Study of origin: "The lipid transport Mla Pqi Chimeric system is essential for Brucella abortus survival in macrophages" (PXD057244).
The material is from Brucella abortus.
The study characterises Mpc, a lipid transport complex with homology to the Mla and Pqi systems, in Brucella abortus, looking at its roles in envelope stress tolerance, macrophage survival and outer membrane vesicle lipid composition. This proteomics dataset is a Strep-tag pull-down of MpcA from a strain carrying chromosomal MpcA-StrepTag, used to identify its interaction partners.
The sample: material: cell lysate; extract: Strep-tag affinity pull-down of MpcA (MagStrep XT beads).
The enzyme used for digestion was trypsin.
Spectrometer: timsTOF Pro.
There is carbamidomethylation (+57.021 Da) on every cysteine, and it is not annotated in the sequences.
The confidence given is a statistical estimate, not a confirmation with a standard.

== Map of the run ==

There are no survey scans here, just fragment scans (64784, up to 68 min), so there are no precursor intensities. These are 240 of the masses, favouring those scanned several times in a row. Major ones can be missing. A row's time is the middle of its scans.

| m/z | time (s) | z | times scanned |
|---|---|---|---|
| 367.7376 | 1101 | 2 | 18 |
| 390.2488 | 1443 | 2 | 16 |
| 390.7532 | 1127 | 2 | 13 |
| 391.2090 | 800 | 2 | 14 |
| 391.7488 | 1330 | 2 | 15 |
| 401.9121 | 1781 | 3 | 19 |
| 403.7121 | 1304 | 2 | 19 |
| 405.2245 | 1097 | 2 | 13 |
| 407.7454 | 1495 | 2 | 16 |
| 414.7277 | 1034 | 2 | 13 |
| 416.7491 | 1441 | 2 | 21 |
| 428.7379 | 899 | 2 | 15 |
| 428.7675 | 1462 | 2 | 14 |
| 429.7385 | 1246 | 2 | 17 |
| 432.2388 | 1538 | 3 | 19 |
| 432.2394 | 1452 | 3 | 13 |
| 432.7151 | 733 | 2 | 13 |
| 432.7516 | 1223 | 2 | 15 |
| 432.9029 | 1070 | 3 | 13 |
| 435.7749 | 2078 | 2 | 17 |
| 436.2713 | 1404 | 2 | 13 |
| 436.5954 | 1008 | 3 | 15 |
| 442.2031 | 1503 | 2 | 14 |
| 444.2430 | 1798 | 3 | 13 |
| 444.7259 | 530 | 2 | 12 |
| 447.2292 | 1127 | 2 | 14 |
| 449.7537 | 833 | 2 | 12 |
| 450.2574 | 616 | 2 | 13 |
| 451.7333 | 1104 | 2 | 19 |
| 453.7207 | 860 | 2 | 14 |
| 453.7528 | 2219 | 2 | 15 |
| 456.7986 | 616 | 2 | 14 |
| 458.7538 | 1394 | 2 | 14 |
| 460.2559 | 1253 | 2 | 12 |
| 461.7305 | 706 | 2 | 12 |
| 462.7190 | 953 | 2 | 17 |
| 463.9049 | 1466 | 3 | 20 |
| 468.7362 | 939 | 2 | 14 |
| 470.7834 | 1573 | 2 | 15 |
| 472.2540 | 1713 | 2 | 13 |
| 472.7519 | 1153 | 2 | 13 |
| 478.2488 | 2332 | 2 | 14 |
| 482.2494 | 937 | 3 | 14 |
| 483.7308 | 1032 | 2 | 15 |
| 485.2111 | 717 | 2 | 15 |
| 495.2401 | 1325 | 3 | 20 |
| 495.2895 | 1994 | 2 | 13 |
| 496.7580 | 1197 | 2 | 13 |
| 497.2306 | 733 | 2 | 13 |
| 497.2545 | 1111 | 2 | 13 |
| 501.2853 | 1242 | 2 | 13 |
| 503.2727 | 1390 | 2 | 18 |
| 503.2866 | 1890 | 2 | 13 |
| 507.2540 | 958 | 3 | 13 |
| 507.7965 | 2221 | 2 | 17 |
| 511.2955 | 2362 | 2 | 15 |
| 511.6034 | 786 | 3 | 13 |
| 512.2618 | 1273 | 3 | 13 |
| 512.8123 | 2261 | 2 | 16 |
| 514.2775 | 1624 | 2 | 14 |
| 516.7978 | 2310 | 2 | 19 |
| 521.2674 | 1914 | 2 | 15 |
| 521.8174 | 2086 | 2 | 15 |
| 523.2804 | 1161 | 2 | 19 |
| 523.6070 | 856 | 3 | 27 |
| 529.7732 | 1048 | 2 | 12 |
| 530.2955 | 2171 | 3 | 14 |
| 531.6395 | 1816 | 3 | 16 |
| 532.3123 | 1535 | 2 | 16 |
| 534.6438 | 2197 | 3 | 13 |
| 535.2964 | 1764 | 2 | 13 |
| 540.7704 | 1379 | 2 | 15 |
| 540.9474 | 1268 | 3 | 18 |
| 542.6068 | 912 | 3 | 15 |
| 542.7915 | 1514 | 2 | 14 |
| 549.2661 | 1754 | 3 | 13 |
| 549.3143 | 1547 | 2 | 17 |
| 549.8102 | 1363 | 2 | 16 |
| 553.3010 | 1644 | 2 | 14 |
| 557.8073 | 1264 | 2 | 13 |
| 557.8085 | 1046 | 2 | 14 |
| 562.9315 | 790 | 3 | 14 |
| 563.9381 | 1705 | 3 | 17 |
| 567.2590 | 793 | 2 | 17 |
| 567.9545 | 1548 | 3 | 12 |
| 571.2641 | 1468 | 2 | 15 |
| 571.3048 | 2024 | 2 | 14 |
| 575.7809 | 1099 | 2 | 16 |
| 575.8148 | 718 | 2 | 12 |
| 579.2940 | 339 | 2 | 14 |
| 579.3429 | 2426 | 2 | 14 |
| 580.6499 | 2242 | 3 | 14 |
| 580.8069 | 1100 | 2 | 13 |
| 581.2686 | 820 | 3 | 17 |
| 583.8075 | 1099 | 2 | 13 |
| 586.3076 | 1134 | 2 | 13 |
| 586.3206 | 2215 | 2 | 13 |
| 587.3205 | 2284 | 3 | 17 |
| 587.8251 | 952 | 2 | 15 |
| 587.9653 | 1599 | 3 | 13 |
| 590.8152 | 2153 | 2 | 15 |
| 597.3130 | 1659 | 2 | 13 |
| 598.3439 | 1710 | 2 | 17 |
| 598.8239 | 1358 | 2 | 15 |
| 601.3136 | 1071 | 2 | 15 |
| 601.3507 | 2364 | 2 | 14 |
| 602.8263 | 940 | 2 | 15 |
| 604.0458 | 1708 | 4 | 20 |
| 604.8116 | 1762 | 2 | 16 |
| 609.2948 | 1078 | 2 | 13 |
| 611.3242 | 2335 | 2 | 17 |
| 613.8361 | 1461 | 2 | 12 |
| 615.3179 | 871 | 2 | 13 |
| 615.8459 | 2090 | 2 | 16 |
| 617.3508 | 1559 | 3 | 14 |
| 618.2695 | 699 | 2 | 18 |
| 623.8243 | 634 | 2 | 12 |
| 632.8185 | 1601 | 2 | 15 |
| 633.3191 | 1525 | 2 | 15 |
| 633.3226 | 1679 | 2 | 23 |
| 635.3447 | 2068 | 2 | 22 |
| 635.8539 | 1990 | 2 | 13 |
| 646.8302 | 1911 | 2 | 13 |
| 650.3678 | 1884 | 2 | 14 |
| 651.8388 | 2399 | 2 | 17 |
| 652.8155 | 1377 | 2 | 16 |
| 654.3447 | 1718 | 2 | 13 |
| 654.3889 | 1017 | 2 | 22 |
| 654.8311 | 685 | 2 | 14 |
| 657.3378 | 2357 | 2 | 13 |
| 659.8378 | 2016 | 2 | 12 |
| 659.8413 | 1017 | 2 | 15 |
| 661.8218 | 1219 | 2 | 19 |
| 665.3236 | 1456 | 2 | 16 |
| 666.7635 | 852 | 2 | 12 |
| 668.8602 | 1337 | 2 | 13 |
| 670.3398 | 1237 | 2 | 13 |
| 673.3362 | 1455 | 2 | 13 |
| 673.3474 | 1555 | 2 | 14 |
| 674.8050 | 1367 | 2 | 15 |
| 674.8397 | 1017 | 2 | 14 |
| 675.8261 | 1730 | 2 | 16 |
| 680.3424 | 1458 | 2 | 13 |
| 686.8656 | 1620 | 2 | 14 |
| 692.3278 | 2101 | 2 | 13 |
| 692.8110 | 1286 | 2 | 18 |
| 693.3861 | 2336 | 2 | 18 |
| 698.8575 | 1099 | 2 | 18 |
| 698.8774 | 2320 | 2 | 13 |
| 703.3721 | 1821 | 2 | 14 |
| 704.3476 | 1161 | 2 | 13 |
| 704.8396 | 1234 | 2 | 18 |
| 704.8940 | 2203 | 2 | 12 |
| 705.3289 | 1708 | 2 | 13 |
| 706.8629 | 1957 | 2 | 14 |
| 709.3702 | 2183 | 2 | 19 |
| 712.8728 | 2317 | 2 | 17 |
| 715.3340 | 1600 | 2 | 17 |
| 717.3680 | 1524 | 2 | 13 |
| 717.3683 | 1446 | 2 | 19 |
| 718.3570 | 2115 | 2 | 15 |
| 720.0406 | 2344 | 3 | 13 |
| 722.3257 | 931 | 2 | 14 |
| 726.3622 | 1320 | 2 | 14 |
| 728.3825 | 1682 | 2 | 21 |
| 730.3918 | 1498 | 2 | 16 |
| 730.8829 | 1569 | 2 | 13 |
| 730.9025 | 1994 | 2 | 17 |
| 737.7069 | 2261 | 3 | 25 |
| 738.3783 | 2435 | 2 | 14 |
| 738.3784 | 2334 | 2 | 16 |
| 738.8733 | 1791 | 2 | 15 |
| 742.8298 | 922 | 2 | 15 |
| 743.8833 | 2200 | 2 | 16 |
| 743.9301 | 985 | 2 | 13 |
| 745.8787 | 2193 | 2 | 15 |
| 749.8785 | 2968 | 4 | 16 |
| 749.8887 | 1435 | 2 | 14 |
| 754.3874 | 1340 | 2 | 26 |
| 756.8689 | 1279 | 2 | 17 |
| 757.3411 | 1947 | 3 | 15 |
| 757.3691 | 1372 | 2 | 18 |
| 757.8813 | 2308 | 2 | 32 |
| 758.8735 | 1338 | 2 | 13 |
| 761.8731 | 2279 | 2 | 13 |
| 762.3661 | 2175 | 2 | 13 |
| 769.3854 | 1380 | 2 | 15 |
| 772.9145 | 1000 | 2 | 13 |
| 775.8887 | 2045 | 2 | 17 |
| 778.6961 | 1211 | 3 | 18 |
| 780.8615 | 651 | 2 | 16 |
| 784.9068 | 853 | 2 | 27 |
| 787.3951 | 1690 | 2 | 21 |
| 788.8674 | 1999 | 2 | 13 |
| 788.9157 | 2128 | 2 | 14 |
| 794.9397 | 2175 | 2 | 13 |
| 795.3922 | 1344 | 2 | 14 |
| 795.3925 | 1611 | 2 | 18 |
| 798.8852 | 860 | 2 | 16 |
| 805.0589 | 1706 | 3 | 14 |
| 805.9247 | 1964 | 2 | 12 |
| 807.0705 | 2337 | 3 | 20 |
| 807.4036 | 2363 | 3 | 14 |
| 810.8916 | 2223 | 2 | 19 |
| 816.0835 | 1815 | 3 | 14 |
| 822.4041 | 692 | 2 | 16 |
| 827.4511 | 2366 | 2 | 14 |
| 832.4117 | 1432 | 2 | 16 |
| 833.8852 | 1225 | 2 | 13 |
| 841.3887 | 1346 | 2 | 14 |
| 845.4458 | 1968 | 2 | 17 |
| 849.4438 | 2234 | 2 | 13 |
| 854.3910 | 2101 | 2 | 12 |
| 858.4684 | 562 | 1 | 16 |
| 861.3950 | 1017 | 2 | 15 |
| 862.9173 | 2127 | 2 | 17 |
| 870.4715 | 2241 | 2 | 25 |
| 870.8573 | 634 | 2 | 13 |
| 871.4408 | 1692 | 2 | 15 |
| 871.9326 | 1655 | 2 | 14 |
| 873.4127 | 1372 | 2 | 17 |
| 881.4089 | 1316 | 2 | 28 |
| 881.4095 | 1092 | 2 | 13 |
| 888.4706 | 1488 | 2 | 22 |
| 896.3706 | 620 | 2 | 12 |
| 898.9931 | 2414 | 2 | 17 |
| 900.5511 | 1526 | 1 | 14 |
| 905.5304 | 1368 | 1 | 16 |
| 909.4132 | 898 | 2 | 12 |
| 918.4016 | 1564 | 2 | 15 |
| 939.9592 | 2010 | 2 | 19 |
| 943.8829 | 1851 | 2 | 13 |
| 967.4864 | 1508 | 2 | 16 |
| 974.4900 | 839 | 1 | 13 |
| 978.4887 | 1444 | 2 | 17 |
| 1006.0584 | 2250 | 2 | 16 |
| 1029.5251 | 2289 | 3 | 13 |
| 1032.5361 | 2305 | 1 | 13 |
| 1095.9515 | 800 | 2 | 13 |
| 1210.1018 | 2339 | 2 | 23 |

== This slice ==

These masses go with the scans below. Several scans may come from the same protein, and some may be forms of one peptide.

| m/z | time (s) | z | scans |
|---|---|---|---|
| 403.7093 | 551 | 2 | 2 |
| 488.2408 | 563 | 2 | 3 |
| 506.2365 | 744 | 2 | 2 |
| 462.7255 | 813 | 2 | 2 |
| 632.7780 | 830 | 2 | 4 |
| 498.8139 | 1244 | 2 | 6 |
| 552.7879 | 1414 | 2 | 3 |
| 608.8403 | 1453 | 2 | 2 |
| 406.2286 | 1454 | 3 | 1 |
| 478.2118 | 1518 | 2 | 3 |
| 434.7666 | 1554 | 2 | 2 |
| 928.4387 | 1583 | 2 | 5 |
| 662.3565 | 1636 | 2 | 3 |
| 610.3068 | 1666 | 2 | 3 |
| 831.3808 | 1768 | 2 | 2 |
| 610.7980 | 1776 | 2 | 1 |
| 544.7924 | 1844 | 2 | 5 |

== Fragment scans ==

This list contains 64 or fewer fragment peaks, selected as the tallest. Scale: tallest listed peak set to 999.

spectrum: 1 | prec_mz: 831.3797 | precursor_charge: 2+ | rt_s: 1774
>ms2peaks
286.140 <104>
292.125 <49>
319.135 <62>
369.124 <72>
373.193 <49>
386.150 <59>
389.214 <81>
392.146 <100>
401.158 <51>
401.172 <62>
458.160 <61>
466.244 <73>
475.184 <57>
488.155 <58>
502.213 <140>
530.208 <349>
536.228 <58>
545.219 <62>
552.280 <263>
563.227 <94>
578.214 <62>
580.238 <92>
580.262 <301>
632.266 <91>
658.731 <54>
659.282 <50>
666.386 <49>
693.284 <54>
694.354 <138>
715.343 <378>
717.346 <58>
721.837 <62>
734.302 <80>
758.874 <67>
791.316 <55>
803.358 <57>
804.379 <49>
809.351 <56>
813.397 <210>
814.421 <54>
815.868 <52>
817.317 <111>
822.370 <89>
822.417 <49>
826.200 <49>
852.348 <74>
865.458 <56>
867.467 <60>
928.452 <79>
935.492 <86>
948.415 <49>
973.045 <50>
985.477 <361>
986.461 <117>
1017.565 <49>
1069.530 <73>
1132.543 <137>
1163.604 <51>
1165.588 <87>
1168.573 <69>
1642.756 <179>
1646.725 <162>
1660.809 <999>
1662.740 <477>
Likeliest peptide: VGEDEFGNVYYQGGK [almost certain]
Protein: NADH:ubiquinone oxidoreductase 17.2 kD subunit (BAB1_0920, Q2YNP7)
Fragment annotation: {"y4": 389.21, "y5": 552.28, "y6": 715.34, "y7": 814.42, "y8": 928.45, "y9": 985.48, "y10": 1132.54, "b3": 286.14, "b4": 401.17, "b5": 530.21, "b7": 734.30, "a5": 502.21, "prec-18^2": 822.37, "internal-DEF": 392.15}

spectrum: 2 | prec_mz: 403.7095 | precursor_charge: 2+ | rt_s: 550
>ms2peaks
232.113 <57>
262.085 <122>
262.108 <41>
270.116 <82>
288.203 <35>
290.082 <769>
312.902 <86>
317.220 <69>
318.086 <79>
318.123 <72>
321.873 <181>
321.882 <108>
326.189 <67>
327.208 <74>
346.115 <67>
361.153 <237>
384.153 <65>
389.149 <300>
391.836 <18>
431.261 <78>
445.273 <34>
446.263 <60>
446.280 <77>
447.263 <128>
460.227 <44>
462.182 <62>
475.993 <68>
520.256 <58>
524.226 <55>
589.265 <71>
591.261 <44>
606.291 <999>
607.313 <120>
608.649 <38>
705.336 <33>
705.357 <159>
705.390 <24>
Likeliest peptide: TVCEVAK [almost certain]
Protein: Inosine-uridine preferring nucleoside hydrolase (iunH, Q57A75)
Fragment annotation: {"y3": 317.22, "y4": 446.26, "y5": 606.29, "y6": 705.36, "b3": 361.15, "b5": 589.27, "internal-VCE": 389.15}

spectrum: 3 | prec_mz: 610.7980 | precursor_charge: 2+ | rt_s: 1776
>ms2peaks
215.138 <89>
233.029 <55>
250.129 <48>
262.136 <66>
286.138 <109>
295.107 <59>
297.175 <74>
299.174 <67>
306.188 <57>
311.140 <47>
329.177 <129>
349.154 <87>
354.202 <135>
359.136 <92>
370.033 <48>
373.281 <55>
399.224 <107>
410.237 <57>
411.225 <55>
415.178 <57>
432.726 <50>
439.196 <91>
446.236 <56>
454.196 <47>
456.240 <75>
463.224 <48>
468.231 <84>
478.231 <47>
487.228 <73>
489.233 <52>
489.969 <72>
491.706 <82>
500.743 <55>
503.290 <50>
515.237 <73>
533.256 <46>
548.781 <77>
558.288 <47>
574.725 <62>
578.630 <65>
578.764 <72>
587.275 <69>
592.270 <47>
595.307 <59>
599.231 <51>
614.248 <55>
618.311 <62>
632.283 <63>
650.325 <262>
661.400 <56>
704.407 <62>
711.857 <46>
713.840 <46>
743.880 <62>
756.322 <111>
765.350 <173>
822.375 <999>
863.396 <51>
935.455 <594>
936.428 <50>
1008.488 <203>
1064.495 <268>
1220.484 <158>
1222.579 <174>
Likeliest peptide: GVEIGN(deam)GFEAAR [almost certain]
Protein: Chorismate synthase (aroC, Q57ET8)
Fragment annotation: {"y4": 446.24, "y6": 650.33, "y7": 765.35, "y8": 822.38, "y9": 935.46, "y9^2": 468.23, "y10": 1064.50, "b3": 286.14, "b4": 399.22, "b5": 456.24, "internal-EIGN(deam)": 415.18}

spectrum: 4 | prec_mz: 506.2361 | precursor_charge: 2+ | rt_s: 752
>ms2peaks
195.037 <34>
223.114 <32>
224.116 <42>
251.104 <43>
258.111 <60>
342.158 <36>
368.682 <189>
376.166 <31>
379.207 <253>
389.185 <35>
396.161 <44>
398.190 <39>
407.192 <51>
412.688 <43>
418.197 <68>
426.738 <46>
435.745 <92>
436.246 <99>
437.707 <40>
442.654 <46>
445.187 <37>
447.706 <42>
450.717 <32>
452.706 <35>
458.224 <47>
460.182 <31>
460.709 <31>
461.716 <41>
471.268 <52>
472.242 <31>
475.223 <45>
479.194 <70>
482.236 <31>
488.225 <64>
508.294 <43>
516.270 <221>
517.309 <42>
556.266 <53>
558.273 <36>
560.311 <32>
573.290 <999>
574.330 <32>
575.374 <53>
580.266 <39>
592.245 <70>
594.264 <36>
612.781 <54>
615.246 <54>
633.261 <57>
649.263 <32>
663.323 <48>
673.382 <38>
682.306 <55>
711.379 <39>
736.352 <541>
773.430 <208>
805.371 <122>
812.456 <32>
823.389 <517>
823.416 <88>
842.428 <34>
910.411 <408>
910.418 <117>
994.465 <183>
Likeliest peptide: TSSYGHFGR [almost certain]
Protein: Methionine adenosyltransferase (metK, Q57AA5)
Fragment annotation: {"y3": 379.21, "y4": 516.27, "y5": 573.29, "y6": 736.35, "y6^2": 368.68, "y7": 823.39, "y8": 910.42, "b6": 633.26, "y5-17": 556.27, "y7-18": 805.37, "b3-18": 258.11, "b6-18": 615.25, "internal-SY": 251.10, "internal-GHF": 342.16, "internal-SYGH": 445.19}

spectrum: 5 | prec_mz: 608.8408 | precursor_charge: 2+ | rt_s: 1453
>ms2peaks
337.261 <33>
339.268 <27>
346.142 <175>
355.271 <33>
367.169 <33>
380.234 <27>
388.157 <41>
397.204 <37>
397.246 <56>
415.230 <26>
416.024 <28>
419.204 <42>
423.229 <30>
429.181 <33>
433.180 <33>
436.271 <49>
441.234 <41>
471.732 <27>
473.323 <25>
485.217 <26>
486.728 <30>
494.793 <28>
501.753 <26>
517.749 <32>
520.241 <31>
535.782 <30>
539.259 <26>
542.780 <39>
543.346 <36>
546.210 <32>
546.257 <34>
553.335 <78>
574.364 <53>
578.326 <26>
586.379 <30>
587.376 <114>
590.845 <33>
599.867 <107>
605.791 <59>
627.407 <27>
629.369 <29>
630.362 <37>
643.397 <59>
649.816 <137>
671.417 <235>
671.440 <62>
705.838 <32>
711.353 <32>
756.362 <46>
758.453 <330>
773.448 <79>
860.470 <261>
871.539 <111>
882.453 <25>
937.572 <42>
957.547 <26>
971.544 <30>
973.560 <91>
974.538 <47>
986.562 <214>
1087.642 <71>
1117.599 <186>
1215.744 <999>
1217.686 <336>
Likeliest peptide: VMDLSPTGIRK [almost certain]
Protein: Methionine adenosyltransferase (metK, Q57AA5)
Fragment annotation: {"y4": 473.32, "y5": 574.36, "y6": 671.42, "y7": 758.45, "y8": 871.54, "y8^2": 436.27, "y9": 986.56, "y10": 1117.60, "b3": 346.14, "b5": 546.26, "b10^2": 535.78}

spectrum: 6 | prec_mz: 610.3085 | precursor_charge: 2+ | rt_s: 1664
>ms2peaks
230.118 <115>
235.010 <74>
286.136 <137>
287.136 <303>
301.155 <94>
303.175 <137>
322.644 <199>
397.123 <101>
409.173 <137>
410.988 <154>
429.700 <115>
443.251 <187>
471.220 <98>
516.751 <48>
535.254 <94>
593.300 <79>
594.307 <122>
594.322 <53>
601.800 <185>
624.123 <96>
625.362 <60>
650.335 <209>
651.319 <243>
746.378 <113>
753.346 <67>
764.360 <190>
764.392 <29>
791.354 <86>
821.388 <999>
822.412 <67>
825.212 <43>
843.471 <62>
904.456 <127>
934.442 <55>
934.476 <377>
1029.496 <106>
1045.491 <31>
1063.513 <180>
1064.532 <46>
Compared with scan 3, the neutral mass is about 0.98 Da lighter. The peaks in common include that scan's b3 and y6. Shifted by that mass: scan 3's y7 to 764.36, y8 to 821.39, y9 to 934.48, y10 to 1063.51.
Likeliest peptide: GVEIGNGFEAAR [almost certain]
Protein: Chorismate synthase (aroC, Q57ET8)
Fragment annotation: {"y5": 593.30, "y6": 650.34, "y7": 764.36, "y8": 821.39, "y9": 934.48, "y10": 1063.51, "b3": 286.14, "b11": 1045.49, "prec-17^2": 601.80}

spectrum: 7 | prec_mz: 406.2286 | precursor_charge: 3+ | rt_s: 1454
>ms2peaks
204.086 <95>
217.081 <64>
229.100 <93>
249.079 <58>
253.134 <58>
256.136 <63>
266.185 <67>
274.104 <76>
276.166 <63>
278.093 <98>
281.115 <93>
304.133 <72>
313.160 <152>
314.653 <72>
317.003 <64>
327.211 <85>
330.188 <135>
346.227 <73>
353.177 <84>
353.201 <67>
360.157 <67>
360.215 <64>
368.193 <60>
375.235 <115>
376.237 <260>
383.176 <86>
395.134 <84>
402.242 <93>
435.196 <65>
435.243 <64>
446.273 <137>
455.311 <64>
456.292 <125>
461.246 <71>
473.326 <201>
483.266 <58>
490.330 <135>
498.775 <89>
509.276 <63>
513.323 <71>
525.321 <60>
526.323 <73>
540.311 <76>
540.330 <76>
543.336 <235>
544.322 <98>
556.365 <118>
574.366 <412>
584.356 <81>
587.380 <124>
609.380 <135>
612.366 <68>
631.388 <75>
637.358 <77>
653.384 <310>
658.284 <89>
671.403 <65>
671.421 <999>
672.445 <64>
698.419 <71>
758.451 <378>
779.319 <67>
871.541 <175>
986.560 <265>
The same neutral mass as scan 5, in a different charge state and at about the same time. The peaks in common include scan 5's y4, y5, y6, y7, y8 and y9.
Likeliest peptide: VMDLSPTGIRK [almost certain]
Protein: Methionine adenosyltransferase (metK, Q57AA5)
Fragment annotation: {"y4": 473.33, "y5": 574.37, "y6": 671.42, "y7": 758.45, "y8": 871.54, "y9": 986.56, "y4-18": 455.31, "y4-17": 456.29, "y5-18": 556.37, "y6-18^2": 327.21, "internal-MDL": 360.16}

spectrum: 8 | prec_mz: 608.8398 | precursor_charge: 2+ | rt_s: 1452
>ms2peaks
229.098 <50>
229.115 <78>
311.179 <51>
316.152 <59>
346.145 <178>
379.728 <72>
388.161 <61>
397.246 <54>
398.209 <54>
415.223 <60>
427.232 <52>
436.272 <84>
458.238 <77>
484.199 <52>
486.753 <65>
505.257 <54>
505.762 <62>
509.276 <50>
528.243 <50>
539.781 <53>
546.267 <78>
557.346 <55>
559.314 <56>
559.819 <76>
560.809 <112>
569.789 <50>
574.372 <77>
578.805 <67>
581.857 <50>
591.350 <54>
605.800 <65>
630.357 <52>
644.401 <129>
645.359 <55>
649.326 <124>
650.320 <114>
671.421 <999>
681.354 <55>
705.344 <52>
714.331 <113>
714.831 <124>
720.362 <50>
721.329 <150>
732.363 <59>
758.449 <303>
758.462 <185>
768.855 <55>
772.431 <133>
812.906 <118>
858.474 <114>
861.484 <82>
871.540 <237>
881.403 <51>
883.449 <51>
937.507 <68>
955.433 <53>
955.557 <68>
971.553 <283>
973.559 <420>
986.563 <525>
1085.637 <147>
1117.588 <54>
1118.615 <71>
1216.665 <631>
Same neutral mass as scan 7, in a different charge state and at about the same time. Shared peaks include scan 7's y5, y6, y7, y8 and y9.
Likeliest peptide: VMDLSPTGIRK [almost certain]
Protein: Methionine adenosyltransferase (metK, Q57AA5)
Fragment annotation: {"y5": 574.37, "y6": 671.42, "y7": 758.45, "y7^2": 379.73, "y8": 871.54, "y8^2": 436.27, "y9": 986.56, "y10": 1117.59, "y10^2": 559.31, "b3": 346.15, "b5": 546.27, "y5-17": 557.35, "b5-18": 528.24, "internal-DLS": 316.15, "y10^2 M+1": 559.82}

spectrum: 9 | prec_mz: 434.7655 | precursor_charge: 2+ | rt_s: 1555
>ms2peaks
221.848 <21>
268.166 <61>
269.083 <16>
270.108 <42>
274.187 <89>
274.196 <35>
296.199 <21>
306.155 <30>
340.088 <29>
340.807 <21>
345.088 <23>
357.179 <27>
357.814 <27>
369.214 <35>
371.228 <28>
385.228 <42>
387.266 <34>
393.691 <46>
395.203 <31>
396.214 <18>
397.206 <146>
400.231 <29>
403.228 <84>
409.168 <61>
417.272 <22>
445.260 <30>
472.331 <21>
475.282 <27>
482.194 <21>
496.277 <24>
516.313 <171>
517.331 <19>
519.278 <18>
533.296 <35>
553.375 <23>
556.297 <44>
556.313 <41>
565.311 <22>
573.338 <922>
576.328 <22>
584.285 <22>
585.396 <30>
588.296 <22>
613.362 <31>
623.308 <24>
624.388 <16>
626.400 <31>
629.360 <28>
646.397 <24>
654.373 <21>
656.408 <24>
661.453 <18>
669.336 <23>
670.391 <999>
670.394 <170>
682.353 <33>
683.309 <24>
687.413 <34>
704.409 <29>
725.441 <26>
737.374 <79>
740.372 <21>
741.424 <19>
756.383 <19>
Likeliest peptide: VVPGLEVR [almost certain]
Protein: Chorismate synthase (aroC, Q57ET8)
Fragment annotation: {"y2": 274.19, "y3": 403.23, "y4": 516.31, "y5": 573.34, "y6": 670.39, "y7^2": 385.23, "b3": 296.20, "y5-17": 556.31, "internal-PGL": 268.17, "internal-PGLE": 397.21, "internal-PGLEV": 496.28}

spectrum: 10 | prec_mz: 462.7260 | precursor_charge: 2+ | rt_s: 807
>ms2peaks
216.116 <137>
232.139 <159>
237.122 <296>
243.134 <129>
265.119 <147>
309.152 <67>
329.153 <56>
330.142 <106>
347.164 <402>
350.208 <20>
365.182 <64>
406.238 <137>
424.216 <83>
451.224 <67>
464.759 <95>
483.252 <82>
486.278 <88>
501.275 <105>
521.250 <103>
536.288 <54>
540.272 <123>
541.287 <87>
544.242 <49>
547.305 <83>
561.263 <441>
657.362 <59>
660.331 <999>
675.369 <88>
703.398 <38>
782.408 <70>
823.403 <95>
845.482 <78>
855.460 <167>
Likeliest peptide: none found

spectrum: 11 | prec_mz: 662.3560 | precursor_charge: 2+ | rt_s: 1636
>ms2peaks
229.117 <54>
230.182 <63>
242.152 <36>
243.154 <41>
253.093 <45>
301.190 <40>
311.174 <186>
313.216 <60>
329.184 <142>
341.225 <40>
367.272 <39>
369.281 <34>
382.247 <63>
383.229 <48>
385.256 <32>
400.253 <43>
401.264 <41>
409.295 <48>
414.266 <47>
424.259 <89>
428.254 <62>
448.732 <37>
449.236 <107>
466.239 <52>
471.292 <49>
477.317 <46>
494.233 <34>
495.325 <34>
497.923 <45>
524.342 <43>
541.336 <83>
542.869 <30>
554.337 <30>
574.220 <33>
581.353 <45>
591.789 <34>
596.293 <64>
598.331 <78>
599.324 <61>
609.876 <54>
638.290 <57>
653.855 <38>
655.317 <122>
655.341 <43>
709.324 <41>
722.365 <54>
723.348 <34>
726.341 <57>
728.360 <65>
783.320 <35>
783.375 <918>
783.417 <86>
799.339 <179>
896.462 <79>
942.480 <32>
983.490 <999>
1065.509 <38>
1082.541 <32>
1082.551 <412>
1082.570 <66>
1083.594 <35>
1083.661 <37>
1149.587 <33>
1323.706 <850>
Likeliest peptide: GALVSIGAHDIDR [almost certain]
Protein: Chorismate synthase (aroC, Q57ET8)
Fragment annotation: {"y5": 655.32, "y6": 726.34, "y7": 783.38, "y8": 896.46, "y8^2": 448.73, "y9": 983.49, "y10": 1082.55, "y11^2": 598.33, "b3": 242.15, "b4": 341.23, "b5": 428.25, "b6": 541.34, "b12": 1149.59, "y5-17": 638.29, "y6-17": 709.32, "a5": 400.25, "prec": 1323.71, "internal-DI": 229.12, "internal-HD": 253.09, "internal-SIGA": 329.18}

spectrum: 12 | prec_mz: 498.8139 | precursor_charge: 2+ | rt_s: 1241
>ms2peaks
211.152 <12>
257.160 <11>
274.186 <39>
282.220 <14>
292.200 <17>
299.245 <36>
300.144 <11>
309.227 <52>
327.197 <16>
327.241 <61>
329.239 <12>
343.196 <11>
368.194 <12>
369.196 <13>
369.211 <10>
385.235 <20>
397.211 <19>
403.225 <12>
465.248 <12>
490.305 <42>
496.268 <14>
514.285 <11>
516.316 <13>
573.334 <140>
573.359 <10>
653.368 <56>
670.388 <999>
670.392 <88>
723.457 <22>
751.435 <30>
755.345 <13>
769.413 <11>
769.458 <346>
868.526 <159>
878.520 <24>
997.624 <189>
Relative to scan 9, this peptide measures about 128.10 Da heavier. Recurring here: that scan's y2, y3, y4, y5, y6 and y7^2.
Likeliest peptide: KVVPGLEVR [almost certain]
Protein: Chorismate synthase (aroC, Q57ET8)
Fragment annotation: {"y2": 274.19, "y3": 403.23, "y4": 516.32, "y5": 573.33, "y6": 670.39, "y7": 769.46, "y7^2": 385.24, "y8": 868.53, "b3": 327.24, "y2-17": 257.16, "y6-17": 653.37, "y7-18": 751.44, "b3-18": 309.23, "a3": 299.25, "prec-17^2": 490.31, "internal-PGLE": 397.21}

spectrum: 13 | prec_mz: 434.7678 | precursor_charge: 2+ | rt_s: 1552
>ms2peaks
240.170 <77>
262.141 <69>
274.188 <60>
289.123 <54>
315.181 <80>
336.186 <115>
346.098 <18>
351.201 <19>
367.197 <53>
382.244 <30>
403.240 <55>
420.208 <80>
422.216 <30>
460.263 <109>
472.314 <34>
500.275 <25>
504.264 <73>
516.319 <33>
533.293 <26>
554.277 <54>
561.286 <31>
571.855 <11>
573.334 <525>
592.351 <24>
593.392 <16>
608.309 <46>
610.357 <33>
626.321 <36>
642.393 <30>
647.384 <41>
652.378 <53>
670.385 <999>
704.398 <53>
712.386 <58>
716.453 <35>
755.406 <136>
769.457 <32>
The same precursor as scan 9 and at about the same time. The peaks in common include scan 9's y2, y4, y5 and y6.
Likeliest peptide: VVPGLEVR [almost certain]
Protein: Chorismate synthase (aroC, Q57ET8)
Fragment annotation: {"y2": 274.19, "y4": 516.32, "y5": 573.33, "y6": 670.39, "y7": 769.46, "y6-18": 652.38}

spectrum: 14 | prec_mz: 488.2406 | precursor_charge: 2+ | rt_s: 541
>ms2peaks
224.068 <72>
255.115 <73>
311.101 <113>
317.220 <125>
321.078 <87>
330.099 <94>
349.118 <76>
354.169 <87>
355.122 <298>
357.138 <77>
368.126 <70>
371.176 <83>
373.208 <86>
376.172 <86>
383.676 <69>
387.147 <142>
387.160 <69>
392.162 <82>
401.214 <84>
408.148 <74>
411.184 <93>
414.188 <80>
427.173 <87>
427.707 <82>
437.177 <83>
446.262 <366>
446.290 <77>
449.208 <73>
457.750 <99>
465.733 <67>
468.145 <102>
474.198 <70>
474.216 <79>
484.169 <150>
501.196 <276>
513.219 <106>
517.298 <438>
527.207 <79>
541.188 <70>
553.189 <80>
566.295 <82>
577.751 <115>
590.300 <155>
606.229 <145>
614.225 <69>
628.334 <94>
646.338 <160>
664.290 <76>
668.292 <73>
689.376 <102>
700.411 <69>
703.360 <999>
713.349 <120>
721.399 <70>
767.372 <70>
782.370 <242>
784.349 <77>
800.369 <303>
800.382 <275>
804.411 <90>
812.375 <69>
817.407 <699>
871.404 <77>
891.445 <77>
Likeliest peptide: unassigned

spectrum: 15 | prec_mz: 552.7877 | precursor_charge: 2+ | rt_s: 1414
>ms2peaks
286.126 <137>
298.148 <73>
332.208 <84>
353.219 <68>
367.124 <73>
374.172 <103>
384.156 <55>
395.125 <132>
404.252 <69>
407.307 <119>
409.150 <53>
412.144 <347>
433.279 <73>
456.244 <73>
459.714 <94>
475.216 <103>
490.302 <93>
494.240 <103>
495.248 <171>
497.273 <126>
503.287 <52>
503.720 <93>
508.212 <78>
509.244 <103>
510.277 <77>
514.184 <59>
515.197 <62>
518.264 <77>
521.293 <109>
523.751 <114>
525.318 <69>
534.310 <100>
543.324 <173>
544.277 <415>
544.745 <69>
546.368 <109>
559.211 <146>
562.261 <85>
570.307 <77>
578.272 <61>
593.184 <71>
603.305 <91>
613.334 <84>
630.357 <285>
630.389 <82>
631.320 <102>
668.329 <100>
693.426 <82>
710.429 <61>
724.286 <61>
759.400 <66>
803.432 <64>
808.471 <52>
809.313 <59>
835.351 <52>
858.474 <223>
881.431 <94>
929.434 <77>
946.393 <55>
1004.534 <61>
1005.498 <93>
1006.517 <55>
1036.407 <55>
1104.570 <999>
Likeliest peptide: VM(ox)DLSPTGIR [highly likely]
Protein: Methionine adenosyltransferase (metK, Q57AA5)
Fragment annotation: {"y5": 543.32, "y6": 630.36, "y8": 858.47, "y9": 1005.50, "b4": 475.22, "b5": 562.26, "y5-18": 525.32, "y6-17": 613.33, "y9-18^2": 494.24, "prec-17^2": 544.28, "prec": 1104.57}

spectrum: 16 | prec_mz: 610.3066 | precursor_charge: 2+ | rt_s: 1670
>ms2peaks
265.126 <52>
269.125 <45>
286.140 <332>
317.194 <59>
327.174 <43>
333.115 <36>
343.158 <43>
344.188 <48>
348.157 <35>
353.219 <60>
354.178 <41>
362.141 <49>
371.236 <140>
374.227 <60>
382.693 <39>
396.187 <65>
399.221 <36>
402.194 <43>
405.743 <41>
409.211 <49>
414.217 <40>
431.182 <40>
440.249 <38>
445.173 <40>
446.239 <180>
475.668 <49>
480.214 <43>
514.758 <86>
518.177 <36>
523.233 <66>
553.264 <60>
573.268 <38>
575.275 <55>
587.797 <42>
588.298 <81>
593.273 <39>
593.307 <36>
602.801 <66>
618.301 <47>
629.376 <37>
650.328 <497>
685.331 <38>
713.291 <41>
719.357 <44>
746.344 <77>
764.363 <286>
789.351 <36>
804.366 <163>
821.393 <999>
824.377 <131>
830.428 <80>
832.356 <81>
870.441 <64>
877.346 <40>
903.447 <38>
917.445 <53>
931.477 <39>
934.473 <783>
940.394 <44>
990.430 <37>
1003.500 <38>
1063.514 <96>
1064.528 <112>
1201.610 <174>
Same precursor as scan 6 and at about the same time. Recurring here: scan 6's b3, y5, y6, y7, y8, y9 and y10.
Likeliest peptide: GVEIGNGFEAAR [almost certain]
Protein: Chorismate synthase (aroC, Q57ET8)
Fragment annotation: {"y3": 317.19, "y4": 446.24, "y5": 593.31, "y6": 650.33, "y7": 764.36, "y7^2": 382.69, "y8": 821.39, "y9": 934.47, "y10": 1063.51, "b3": 286.14, "b4": 399.22, "y7-18": 746.34, "y8-17": 804.37, "y8-18^2": 402.19, "y9-17": 917.45, "b6-17": 553.26, "internal-FEA": 348.16}

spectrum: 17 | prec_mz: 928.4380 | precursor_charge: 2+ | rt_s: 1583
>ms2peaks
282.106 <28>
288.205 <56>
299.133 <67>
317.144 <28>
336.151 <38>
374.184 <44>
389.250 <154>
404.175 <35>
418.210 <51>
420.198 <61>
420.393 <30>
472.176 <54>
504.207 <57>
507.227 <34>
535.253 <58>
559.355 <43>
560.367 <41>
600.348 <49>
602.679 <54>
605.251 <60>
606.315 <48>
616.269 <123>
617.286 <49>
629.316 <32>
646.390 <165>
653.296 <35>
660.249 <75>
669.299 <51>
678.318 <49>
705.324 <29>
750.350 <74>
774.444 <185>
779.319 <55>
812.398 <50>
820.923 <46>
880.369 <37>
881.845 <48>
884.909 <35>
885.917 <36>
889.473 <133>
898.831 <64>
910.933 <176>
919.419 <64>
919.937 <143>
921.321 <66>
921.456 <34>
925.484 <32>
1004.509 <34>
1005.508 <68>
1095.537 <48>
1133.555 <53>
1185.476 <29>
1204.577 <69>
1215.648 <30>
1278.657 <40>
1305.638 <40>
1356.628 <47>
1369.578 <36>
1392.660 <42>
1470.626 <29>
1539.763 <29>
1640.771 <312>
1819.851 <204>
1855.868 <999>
Likeliest peptide: no reliable match
Seems to contain ions of: SQTFSTAEDNQSAVTIR, 2+, precursor 927.94. Ions: y2 288.21, b3 317.14, y3 389.25, y5 559.36, y6 646.39, y7 774.44

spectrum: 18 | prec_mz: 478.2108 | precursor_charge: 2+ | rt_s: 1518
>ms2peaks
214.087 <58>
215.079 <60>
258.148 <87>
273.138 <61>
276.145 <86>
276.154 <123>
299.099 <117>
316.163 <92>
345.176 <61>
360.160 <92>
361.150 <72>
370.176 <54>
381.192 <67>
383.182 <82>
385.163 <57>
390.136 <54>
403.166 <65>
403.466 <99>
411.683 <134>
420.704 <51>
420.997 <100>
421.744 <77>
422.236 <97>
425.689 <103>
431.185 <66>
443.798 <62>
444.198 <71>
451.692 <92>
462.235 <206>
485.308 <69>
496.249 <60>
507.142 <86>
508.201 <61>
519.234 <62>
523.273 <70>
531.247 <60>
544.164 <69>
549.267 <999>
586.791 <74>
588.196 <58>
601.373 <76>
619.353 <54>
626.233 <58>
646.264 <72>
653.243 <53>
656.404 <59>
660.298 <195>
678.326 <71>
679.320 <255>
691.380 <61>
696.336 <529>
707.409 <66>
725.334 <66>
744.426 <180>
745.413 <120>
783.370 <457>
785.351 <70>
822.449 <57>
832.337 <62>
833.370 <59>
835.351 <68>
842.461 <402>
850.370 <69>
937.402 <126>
Likeliest peptide: DGSFSWEK [almost certain]
Protein: Methionine adenosyltransferase (metK, Q57AA5)
Fragment annotation: {"y2": 276.15, "y3": 462.24, "y4": 549.27, "y5": 696.34, "y6": 783.37, "y7^2": 420.70, "y2-18": 258.15, "y5-18": 678.33, "y6-18^2": 383.18}

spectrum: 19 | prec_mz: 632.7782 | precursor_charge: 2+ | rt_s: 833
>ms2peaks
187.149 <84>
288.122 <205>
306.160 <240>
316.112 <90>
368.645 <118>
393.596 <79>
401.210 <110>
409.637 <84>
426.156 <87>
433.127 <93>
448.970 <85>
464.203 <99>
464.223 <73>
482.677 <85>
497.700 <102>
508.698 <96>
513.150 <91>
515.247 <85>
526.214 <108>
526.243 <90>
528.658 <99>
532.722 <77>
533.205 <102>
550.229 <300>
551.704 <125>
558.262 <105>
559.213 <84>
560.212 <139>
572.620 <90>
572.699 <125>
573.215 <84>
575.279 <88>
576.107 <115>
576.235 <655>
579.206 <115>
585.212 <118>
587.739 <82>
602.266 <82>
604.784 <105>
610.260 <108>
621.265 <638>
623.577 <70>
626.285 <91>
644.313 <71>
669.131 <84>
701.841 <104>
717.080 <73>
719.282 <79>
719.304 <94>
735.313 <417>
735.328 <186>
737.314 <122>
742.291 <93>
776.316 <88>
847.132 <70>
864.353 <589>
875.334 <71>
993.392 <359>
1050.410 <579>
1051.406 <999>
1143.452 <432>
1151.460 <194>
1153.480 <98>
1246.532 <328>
Likeliest peptide: LTGEENADEMR [almost certain]
Protein: Chorismate synthase (aroC, Q57ET8)
Fragment annotation: {"y2": 306.16, "y4": 550.23, "y5": 621.27, "y6": 735.31, "y7": 864.35, "y8": 993.39, "y9": 1050.41, "y10": 1151.46, "y10^2": 576.24, "y4-17": 533.21, "b6-18": 626.29, "internal-GEE": 316.11}

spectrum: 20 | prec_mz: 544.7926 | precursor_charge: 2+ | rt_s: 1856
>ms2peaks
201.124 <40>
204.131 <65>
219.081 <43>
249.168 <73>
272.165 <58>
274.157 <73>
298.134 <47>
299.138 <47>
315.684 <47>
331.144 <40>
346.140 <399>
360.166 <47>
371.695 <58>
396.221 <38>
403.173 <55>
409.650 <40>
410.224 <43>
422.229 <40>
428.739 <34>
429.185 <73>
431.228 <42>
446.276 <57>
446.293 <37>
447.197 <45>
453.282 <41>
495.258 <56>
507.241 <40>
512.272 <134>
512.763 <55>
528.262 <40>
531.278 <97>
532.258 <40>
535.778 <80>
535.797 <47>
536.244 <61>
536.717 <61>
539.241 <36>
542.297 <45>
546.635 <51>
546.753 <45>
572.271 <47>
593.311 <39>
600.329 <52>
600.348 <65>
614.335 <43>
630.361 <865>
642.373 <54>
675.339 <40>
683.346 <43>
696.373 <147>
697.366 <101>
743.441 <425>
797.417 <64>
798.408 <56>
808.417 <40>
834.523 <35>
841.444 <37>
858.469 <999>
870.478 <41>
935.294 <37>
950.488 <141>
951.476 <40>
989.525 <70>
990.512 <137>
Relative to scan 15, this peptide measures about 15.99 Da lighter. Recurring here: scan 15's y6 and y8. Moved by the same mass: scan 15's y9 to 989.53.
Likeliest peptide: VMDLSPTGIR [almost certain]
Protein: Methionine adenosyltransferase (metK, Q57AA5)
Fragment annotation: {"y4": 446.28, "y5^2": 272.17, "y6": 630.36, "y6^2": 315.68, "y7": 743.44, "y8": 858.47, "y9": 989.53, "y9^2": 495.26, "b3": 346.14, "y8-17": 841.44, "prec-18^2": 535.78, "internal-LS": 201.12}

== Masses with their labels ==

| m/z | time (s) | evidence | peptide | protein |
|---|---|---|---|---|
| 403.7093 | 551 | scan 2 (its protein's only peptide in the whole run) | TVCEVAK | iunH (rests on one peptide) |
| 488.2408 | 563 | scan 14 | unknown | - |
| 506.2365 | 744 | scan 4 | TSSYGHFGR | metK |
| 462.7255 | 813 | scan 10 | unknown | - |
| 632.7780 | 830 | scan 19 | LTGEENADEMR | aroC |
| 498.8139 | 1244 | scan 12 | KVVPGLEVR | aroC |
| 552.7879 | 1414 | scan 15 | VM(ox)DLSPTGIR | metK |
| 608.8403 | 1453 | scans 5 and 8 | VMDLSPTGIRK | metK |
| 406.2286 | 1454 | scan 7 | VMDLSPTGIRK | metK |
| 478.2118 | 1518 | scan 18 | DGSFSWEK | metK |
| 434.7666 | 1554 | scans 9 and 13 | VVPGLEVR | aroC |
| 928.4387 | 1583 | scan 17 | unknown | - |
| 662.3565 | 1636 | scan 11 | GALVSIGAHDIDR | aroC |
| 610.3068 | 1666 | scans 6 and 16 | GVEIGNGFEAAR | aroC |
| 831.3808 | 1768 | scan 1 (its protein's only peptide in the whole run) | VGEDEFGNVYYQGGK | NADH:ubiquinone oxidoreductase 17.2 kD subunit (Q2YNP7) (rests on one peptide) |
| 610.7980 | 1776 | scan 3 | GVEIGN(deam)GFEAAR | aroC |
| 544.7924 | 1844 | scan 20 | VMDLSPTGIR | metK |

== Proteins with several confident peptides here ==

- Scans 3, 6, 9, 11, 12, 13, 16 and 19: 5 peptides of Chorismate synthase (aroC, Q57ET8). These scans cover residues 149-170 and 247-269 of its 364 residues.
- Scans 4, 5, 7, 8, 15, 18 and 20: 4 peptides of Methionine adenosyltransferase (metK, Q57AA5). These scans cover residues 366-376, 388-396 and 401-408 of its 421 residues.